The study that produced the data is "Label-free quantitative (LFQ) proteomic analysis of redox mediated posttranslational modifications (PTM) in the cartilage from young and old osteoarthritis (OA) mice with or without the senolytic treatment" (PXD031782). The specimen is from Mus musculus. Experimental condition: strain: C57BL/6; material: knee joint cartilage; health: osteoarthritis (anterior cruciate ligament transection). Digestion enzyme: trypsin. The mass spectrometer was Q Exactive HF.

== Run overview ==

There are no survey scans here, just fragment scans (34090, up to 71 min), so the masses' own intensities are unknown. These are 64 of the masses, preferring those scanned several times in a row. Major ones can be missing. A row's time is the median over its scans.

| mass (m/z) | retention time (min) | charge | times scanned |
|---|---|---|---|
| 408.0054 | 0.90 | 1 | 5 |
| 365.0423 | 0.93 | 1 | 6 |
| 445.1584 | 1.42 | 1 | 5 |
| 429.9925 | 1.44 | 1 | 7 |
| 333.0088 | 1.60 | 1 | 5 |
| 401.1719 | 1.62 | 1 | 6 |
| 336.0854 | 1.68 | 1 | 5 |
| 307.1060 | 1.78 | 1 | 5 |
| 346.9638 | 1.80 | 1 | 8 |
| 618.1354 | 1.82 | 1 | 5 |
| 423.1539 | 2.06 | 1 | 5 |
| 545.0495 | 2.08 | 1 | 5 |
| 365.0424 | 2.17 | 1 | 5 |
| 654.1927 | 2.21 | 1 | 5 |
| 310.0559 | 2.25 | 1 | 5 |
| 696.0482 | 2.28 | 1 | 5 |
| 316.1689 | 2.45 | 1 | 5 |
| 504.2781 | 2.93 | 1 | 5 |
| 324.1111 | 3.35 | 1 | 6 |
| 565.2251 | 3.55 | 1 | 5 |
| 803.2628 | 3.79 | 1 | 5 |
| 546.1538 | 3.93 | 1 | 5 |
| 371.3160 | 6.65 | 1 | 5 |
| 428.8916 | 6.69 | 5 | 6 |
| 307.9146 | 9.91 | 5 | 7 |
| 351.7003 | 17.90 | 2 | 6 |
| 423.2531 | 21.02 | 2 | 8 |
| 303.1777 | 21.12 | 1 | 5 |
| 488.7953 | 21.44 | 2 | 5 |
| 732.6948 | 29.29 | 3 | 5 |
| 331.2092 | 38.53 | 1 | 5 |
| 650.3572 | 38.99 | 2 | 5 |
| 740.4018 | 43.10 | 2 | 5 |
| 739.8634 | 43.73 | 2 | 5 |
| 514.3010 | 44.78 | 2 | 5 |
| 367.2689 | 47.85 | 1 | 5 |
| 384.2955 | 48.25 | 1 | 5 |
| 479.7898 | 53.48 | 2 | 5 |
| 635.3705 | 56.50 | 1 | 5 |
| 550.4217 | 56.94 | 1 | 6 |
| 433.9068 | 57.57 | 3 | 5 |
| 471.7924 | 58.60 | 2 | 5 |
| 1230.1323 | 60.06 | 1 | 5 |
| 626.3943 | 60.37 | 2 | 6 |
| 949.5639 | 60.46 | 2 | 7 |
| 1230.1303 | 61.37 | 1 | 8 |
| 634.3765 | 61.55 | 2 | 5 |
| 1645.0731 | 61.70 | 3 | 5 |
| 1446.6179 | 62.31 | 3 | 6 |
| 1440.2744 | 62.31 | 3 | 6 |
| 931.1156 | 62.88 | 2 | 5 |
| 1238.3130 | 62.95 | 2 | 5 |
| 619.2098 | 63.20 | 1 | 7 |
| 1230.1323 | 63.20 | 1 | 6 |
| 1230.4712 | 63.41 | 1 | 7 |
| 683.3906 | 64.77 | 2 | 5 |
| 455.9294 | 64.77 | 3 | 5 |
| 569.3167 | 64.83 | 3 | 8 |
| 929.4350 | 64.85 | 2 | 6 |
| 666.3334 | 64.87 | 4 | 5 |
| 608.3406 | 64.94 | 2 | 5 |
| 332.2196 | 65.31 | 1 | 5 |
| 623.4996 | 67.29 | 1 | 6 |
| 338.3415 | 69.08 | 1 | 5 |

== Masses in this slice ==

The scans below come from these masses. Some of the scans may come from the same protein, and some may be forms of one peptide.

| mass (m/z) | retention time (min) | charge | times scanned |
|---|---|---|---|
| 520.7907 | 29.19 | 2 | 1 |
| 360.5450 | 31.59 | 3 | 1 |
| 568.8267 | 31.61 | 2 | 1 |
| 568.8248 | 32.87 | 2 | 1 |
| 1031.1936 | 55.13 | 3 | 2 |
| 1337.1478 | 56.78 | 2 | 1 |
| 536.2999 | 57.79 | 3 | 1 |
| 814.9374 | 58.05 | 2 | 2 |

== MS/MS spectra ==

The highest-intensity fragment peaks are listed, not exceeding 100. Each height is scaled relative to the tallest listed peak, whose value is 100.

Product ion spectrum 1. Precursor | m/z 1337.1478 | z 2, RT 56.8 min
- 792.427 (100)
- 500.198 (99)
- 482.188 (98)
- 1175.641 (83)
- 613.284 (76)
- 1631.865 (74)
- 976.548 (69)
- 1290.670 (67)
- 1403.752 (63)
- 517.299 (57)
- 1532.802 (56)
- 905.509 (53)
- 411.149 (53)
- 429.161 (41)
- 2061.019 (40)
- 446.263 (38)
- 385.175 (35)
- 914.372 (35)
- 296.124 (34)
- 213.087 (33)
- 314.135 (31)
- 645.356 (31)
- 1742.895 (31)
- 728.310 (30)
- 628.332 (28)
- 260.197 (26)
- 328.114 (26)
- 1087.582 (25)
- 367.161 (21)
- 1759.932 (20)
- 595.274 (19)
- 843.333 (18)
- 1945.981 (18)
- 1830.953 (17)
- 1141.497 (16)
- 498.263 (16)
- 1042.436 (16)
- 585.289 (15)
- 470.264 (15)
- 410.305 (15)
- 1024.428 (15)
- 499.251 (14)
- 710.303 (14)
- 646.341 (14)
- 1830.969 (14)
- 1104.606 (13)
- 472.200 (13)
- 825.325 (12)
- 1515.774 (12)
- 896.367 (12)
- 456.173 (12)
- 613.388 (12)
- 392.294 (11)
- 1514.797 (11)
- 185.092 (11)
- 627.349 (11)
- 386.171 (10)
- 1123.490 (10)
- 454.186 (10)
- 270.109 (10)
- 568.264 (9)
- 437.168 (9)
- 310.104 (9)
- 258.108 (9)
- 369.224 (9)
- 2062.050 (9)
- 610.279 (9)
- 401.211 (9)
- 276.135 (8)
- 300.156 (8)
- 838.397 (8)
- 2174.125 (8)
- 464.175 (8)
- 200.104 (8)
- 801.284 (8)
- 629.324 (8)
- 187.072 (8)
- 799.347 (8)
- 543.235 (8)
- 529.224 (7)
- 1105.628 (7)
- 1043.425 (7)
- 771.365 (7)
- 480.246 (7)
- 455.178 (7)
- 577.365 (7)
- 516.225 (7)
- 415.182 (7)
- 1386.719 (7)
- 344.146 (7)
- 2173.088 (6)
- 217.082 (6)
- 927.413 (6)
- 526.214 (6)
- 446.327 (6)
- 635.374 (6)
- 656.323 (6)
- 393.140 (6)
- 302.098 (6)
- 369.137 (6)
Proposed peptide: DPDTAIDDAQVELDAQALFQAGELK, almost certain, 99%
Assigned peaks:
| m/z | ion |
|---|---|
| 260.197 | y2 |
| 446.263 | y4 |
| 517.299 | y5 |
| 645.356 | y6 |
| 792.427 | y7 |
| 905.509 | y8 |
| 976.548 | y9 |
| 1104.606 | y10 |
| 1175.641 | y11 |
| 1290.670 | y12 |
| 1403.752 | y13 |
| 1532.802 | y14 |
| 1631.865 | y15 |
| 1759.932 | y16 |
| 1830.953 | y17 |
| 1945.981 | y18 |
| 2061.019 | y19 |
| 213.087 | b2 |
| 328.114 | b3 |
| 429.161 | b4 |
| 500.198 | b5 |
| 613.284 | b6 |
| 728.310 | b7 |
| 843.333 | b8 |
| 914.372 | b9 |
| 1042.436 | b10 |
| 1141.497 | b11 |
| 627.349 | y6-H2O |
| 628.332 | y6-NH3 |
| 1087.582 | y10-NH3 |
| 1386.719 | y13-NH3 |
| 1514.797 | y14-H2O |
| 1515.774 | y14-NH3 |
| 1742.895 | y16-NH3 |
| 310.104 | b3-H2O |
| 411.149 | b4-H2O |
| 482.188 | b5-H2O |
| 595.274 | b6-H2O |
| 710.303 | b7-H2O |
| 825.325 | b8-H2O |
| 896.367 | b9-H2O |
| 1024.428 | b10-H2O |
| 1123.490 | b11-H2O |
| 185.092 | a2 |
| 585.289 | a6 |
| 187.072 | DA internal |
| 200.104 | AQ internal |
| 217.082 | DT internal |
| 258.108 | AGE internal |
| 276.135 | FQ internal |
| 296.124 | PDT-H2O internal |
| 300.156 | AID internal |
| 302.098 | DDA internal |
| 314.135 | PDT internal |
| 344.146 | IDD internal |
| 385.175 | PDTA internal |
| 386.171 | DAQA internal |
| 415.182 | AIDD internal |
| 470.264 | QVEL internal |

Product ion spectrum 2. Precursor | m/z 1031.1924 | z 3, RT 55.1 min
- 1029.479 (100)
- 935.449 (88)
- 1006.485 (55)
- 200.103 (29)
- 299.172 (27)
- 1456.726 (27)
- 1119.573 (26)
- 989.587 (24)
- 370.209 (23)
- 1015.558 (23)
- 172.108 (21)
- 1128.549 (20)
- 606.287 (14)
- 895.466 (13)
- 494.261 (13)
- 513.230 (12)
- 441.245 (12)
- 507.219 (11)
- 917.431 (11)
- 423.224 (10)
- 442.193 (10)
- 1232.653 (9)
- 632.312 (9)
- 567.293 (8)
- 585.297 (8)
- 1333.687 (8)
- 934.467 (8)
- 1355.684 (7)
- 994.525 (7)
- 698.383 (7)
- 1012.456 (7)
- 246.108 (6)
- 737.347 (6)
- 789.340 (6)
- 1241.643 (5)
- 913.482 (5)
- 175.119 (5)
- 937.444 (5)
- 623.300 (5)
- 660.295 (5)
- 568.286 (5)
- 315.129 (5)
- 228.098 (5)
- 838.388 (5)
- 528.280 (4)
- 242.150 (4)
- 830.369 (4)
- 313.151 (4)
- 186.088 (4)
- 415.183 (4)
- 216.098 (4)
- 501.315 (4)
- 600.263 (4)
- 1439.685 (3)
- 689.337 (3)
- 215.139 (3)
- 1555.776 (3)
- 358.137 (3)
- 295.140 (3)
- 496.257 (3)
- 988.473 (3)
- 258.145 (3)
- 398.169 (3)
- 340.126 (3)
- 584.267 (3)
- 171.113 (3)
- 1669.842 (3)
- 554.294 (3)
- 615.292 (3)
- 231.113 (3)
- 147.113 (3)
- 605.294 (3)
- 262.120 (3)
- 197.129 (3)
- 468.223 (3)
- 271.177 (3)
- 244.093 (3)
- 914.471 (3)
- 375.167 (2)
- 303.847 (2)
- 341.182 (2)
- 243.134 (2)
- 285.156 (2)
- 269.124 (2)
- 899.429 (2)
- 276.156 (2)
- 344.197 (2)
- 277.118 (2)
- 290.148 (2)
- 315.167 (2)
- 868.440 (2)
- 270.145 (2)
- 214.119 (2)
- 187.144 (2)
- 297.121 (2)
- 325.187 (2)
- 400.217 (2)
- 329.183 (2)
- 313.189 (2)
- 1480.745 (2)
Proposed peptide: [+57.0215]-AAVAASGLNTVLEGDGQFTLLAPTNEAFEK, more likely than not, 75%
Assigned peaks:
| m/z | ion |
|---|---|
| 147.113 | y1 |
| 276.156 | y2 |
| 423.224 | y3 |
| 494.261 | y4 |
| 623.300 | y5 |
| 737.347 | y6 |
| 838.388 | y7 |
| 935.449 | y8 |
| 468.223 | y8^2 |
| 1006.485 | y9 |
| 1119.573 | y10 |
| 1232.653 | y11 |
| 1333.687 | y12 |
| 200.103 | b2 |
| 299.172 | b3 |
| 370.209 | b4 |
| 441.245 | b5 |
| 528.280 | b6 |
| 585.297 | b7 |
| 698.383 | b8 |
| 913.482 | b10 |
| 258.145 | y2-H2O |
| 605.294 | y5-H2O |
| 917.431 | y8-H2O |
| 988.473 | y9-H2O |
| 567.293 | b7-H2O |
| 895.466 | b10-H2O |
| 994.525 | b11-H2O |
| 172.108 | a2 |
| 271.177 | a3 |
| 171.113 | AV internal |
| 186.088 | GQ internal |
| 187.144 | TL-CO internal |
| 197.129 | TL-H2O internal |
| 215.139 | TL internal |
| 216.098 | NT internal |
| 242.150 | AVA internal |
| 243.134 | LE internal |
| 244.093 | NE internal |
| 270.145 | APT internal |
| 277.118 | FE internal |
| 285.156 | GLN internal |
| 295.140 | PTN-H2O internal |
| 297.121 | NEA-H2O internal |
| 313.151 | PTN internal |
| 313.189 | AVAA internal |
| 315.129 | NEA internal |
| 315.167 | NTV internal |
| 329.183 | LNT internal |
| 358.137 | GDGQ internal |
| 415.183 | LEGD internal |
| 442.193 | PTNE internal |
| 513.230 | PTNEA internal |
| 660.295 | PTNEAF internal |

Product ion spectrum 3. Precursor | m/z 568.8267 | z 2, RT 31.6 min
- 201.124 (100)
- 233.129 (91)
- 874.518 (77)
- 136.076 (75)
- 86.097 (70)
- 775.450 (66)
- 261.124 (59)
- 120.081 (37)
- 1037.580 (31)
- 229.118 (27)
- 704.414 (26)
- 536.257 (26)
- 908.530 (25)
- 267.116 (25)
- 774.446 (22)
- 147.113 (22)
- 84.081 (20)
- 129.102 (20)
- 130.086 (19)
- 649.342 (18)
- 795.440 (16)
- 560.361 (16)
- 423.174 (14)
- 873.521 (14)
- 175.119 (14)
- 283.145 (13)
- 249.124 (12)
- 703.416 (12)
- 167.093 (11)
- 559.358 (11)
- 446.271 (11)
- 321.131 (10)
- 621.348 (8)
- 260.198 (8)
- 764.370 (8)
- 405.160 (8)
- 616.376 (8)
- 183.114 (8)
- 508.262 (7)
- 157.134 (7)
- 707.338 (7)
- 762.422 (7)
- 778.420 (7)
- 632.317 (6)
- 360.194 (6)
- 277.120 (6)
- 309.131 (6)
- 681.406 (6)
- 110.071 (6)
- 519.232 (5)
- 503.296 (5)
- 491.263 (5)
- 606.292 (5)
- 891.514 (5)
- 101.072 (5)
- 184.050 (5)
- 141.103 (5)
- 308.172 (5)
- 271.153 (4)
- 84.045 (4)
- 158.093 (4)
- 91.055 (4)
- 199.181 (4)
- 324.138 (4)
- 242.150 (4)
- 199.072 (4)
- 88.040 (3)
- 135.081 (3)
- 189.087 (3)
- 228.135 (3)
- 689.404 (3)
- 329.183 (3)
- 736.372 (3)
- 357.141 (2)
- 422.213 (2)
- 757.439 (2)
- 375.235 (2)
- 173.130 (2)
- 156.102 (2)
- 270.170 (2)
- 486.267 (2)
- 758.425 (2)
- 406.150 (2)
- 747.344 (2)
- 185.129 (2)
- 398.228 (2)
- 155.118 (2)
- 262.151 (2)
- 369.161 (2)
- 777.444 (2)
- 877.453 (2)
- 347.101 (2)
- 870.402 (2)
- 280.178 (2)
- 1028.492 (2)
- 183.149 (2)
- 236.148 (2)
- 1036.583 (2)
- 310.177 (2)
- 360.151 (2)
Proposed peptide: DLLNNH[+57.0215]ILK, more likely than not, 75%
Assigned peaks:
| m/z | ion |
|---|---|
| 147.113 | y1 |
| 260.198 | y2 |
| 681.406 | y5 |
| 795.440 | y6 |
| 398.228 | y6^2 |
| 908.530 | y7 |
| 229.118 | b2 |
| 764.370 | b6 |
| 877.453 | b7 |
| 129.102 | y1-H2O |
| 130.086 | y1-NH3 |
| 778.420 | y6-NH3 |
| 891.514 | y7-NH3 |
| 747.344 | b6-NH3 |
| 88.040 | a1 |
| 201.124 | a2 |
| 736.372 | a6 |
| 422.213 | NH[+57.0215]I internal |
| 423.174 | NNH[+57.0215] internal |
| 536.257 | LNNH[+57.0215] internal |
| 84.081 | imm(K-NH3) |
| 86.097 | imm(L/I) |
| 110.071 | imm(H) |

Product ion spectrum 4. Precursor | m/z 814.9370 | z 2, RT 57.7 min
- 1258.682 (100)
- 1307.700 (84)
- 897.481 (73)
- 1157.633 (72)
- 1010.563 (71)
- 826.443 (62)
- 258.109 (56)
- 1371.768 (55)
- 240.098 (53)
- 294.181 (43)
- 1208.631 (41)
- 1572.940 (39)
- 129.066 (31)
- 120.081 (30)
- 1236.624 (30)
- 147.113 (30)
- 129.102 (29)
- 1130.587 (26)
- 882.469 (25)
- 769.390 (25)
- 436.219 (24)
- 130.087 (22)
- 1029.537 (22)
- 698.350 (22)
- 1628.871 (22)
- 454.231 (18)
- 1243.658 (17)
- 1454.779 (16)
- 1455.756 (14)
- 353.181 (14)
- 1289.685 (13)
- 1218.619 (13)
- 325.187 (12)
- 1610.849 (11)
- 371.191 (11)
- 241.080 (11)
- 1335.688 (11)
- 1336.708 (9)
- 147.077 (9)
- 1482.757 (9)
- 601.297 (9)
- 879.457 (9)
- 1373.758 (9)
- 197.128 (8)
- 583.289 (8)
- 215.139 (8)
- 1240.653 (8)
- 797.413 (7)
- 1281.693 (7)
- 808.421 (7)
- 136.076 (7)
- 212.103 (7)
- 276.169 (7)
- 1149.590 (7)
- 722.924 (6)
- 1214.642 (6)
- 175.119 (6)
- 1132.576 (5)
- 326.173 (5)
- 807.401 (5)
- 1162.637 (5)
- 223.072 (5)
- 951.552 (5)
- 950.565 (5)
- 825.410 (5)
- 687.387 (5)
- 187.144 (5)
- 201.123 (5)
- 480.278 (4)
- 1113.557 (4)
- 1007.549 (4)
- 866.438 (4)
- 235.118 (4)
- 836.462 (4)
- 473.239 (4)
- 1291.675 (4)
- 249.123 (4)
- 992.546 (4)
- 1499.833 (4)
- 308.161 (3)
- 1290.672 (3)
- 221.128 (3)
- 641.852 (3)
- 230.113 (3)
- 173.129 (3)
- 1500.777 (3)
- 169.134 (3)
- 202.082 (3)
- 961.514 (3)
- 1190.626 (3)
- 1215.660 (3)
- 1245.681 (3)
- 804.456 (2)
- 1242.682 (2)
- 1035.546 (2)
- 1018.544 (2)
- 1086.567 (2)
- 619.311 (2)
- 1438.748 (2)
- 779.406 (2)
Proposed peptide: no confident match

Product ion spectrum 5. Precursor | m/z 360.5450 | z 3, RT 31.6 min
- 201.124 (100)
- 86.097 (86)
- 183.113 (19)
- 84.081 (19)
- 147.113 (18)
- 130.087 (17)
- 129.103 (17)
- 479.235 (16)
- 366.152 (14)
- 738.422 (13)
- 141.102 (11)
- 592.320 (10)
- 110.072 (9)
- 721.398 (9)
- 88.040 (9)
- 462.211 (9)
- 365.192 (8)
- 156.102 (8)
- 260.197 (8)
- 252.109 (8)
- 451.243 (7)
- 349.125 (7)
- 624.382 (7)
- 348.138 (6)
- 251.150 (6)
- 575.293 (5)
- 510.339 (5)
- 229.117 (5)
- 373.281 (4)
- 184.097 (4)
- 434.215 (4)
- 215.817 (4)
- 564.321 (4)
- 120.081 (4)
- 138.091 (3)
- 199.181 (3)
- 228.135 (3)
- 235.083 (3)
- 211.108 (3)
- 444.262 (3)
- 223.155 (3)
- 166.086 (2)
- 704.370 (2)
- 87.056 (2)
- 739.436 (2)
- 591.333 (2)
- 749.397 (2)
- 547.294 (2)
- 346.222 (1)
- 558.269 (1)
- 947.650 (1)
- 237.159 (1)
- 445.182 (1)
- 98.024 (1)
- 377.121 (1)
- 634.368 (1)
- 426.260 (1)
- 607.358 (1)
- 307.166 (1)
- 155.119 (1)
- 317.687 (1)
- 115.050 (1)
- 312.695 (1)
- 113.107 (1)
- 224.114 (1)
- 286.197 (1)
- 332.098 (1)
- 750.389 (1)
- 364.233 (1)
Proposed peptide: DLLNNHILK, almost certain, 99%
Assigned peaks:
| m/z | ion |
|---|---|
| 147.113 | y1 |
| 260.197 | y2 |
| 373.281 | y3 |
| 510.339 | y4 |
| 624.382 | y5 |
| 312.695 | y5^2 |
| 738.422 | y6 |
| 426.260 | y7^2 |
| 229.117 | b2 |
| 129.103 | y1-H2O |
| 130.087 | y1-NH3 |
| 607.358 | y5-NH3 |
| 721.398 | y6-NH3 |
| 211.108 | b2-H2O |
| 88.040 | a1 |
| 201.124 | a2 |
| 223.155 | HI-CO internal |
| 224.114 | NH-CO internal |
| 228.135 | LN internal |
| 251.150 | HI internal |
| 252.109 | NH internal |
| 364.233 | HIL internal |
| 365.192 | NHI internal |
| 366.152 | NNH internal |
| 479.235 | LNNH internal |
| 84.081 | imm(K-NH3) |
| 86.097 | imm(L/I) |
| 87.056 | imm(N) |
| 110.072 | imm(H) |

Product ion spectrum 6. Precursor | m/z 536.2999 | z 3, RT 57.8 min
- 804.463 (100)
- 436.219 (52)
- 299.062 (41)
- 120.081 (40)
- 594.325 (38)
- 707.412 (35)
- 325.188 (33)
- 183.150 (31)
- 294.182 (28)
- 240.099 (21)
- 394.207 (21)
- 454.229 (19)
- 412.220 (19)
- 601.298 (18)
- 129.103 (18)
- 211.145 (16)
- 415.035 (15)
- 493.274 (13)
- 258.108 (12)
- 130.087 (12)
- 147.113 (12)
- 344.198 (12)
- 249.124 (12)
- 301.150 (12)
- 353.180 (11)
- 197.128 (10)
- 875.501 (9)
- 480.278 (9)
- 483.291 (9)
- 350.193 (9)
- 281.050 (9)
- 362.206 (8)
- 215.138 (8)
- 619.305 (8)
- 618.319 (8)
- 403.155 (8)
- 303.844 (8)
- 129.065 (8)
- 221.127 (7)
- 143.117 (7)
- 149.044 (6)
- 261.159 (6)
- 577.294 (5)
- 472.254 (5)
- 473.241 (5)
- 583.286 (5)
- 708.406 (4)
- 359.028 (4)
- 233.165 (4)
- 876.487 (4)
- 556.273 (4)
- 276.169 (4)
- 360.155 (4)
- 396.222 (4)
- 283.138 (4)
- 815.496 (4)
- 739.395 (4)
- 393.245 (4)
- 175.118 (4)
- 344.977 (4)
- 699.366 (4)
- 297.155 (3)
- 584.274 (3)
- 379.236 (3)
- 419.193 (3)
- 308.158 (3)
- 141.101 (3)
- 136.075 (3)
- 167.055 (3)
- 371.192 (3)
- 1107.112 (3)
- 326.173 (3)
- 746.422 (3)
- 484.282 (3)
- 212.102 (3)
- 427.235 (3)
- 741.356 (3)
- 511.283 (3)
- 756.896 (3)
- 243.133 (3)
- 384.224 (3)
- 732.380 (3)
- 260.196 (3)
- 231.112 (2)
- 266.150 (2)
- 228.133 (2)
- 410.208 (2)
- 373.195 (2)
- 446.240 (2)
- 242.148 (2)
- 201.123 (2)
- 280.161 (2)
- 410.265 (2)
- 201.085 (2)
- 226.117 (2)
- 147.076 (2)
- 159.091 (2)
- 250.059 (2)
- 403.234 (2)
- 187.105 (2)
Proposed peptide: EQLTFLAPLNSVFK, almost certain, 99%
Assigned peaks:
| m/z | ion |
|---|---|
| 147.113 | y1 |
| 294.182 | y2 |
| 393.245 | y3 |
| 197.128 | y3^2 |
| 480.278 | y4 |
| 594.325 | y5 |
| 707.412 | y6 |
| 804.463 | y7 |
| 875.501 | y8 |
| 258.108 | b2 |
| 371.192 | b3 |
| 619.305 | b5 |
| 732.380 | b6 |
| 129.103 | y1-H2O |
| 130.087 | y1-NH3 |
| 276.169 | y2-H2O |
| 577.294 | y5-NH3 |
| 240.099 | b2-H2O |
| 353.180 | b3-H2O |
| 454.229 | b4-H2O |
| 601.298 | b5-H2O |
| 183.150 | PL-CO internal |
| 211.145 | PL internal |
| 215.138 | LT internal |
| 221.127 | TF-CO internal |
| 228.133 | LN internal |
| 231.112 | TF-H2O internal |
| 233.165 | FL-CO internal |
| 242.148 | QL internal |
| 249.124 | TF internal |
| 261.159 | FL internal |
| 283.138 | NSV-H2O internal |
| 301.150 | NSV internal |
| 325.188 | PLN internal |
| 344.198 | LTF-H2O internal |
| 362.206 | LTF internal |
| 396.222 | APLN internal |
| 412.220 | PLNS internal |
| 511.283 | PLNSV internal |
| 120.081 | imm(F) |

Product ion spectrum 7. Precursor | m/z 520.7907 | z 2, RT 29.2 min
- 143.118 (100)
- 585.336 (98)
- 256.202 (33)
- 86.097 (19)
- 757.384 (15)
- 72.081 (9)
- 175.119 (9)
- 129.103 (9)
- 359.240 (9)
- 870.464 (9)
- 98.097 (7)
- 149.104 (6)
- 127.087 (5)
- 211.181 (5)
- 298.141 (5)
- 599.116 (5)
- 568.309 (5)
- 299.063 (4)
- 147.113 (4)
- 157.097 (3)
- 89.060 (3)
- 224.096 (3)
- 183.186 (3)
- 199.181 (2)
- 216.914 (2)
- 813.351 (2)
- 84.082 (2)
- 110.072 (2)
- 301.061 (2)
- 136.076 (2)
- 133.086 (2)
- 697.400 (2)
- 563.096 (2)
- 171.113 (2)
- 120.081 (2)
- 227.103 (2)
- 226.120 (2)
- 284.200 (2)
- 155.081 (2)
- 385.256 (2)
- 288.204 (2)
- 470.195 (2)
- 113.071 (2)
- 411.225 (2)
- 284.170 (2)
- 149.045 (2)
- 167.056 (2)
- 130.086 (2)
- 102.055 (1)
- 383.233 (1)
Proposed peptide: [+57.0215]-ILGDPEALR, highly likely, 90%
Assigned peaks:
| m/z | ion |
|---|---|
| 175.119 | y1 |
| 288.204 | y2 |
| 359.240 | y3 |
| 585.336 | y5 |
| 757.384 | y7 |
| 870.464 | y8 |
| 171.113 | b1 |
| 284.200 | b2 |
| 568.309 | y5-NH3 |
| 284.170 | y5-H2O^2 |
| 143.118 | a1 |
| 256.202 | a2 |
| 227.103 | PE internal |
| 298.141 | PEA internal |
| 411.225 | PEAL internal |
| 86.097 | imm(L/I) |
| 102.055 | imm(E) |

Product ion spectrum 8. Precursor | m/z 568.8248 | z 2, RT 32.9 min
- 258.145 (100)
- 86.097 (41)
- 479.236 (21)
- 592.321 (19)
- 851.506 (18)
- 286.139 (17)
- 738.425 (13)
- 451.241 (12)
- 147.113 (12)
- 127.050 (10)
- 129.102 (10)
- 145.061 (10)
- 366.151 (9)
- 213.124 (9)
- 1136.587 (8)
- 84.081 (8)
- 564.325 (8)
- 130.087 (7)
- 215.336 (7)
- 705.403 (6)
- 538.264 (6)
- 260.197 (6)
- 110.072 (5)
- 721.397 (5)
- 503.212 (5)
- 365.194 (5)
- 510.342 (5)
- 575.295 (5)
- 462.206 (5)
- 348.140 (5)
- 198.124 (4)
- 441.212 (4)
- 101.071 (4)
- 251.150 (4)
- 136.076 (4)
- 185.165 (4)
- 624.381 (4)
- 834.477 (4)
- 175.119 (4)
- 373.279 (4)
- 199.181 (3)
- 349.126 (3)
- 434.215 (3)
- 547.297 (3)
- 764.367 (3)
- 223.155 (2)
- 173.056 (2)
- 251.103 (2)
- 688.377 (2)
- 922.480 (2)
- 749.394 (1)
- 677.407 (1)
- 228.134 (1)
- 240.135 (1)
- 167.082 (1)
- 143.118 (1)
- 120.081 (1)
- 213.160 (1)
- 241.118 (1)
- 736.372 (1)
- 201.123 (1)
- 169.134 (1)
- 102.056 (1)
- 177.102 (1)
Compared with scan 5, the neutral mass is about 57.02 Da heavier. The peaks in common include scan 5's y1, y2, y3, y4, y5 and y6. Moved by the same mass: scan 5's b2 to 286.139.
Proposed peptide: [+57.0215]-DLLNNHILK, highly likely, 85%
Assigned peaks:
| m/z | ion |
|---|---|
| 147.113 | y1 |
| 260.197 | y2 |
| 373.279 | y3 |
| 510.342 | y4 |
| 624.381 | y5 |
| 738.425 | y6 |
| 851.506 | y7 |
| 173.056 | b1 |
| 286.139 | b2 |
| 764.367 | b6 |
| 129.102 | y1-H2O |
| 130.087 | y1-NH3 |
| 721.397 | y6-NH3 |
| 834.477 | y7-NH3 |
| 145.061 | a1 |
| 258.145 | a2 |
| 736.372 | a6 |
| 223.155 | HI-CO internal |
| 228.134 | LN internal |
| 251.150 | HI internal |
| 365.194 | NHI internal |
| 366.151 | NNH internal |
| 479.236 | LNNH internal |
| 84.081 | imm(K-NH3) |
| 86.097 | imm(L/I) |
| 110.072 | imm(H) |

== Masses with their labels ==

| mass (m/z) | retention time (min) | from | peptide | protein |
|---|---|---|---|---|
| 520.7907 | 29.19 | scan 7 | [+57.0215]-ILGDPEALR | Tgfbi |
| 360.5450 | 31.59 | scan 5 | DLLNNHILK | Tgfbi |
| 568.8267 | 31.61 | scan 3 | DLLNNH[+57.0215]ILK (uncertain) | Tgfbi, if the peptide is right |
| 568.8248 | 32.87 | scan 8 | [+57.0215]-DLLNNHILK | Tgfbi |
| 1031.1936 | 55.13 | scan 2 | [+57.0215]-AAVAASGLNTVLEGDGQFTLLAPTNEAFEK (uncertain) | Tgfbi, if the peptide is right |
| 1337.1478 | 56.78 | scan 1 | DPDTAIDDAQVELDAQALFQAGELK | Anxa5 |
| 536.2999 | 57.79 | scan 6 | EQLTFLAPLNSVFK | Tgfbi |
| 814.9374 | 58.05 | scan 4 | unassigned | - |

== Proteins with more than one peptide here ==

- Scans 5, 6, 7 and 8: 3 peptides of Transforming growth factor-beta-induced protein ig-h3 (Tgfbi, P82198). These scans cover residues 296-313 and 408-421 of its 683 residues. Scans 2 and 3 may belong here too.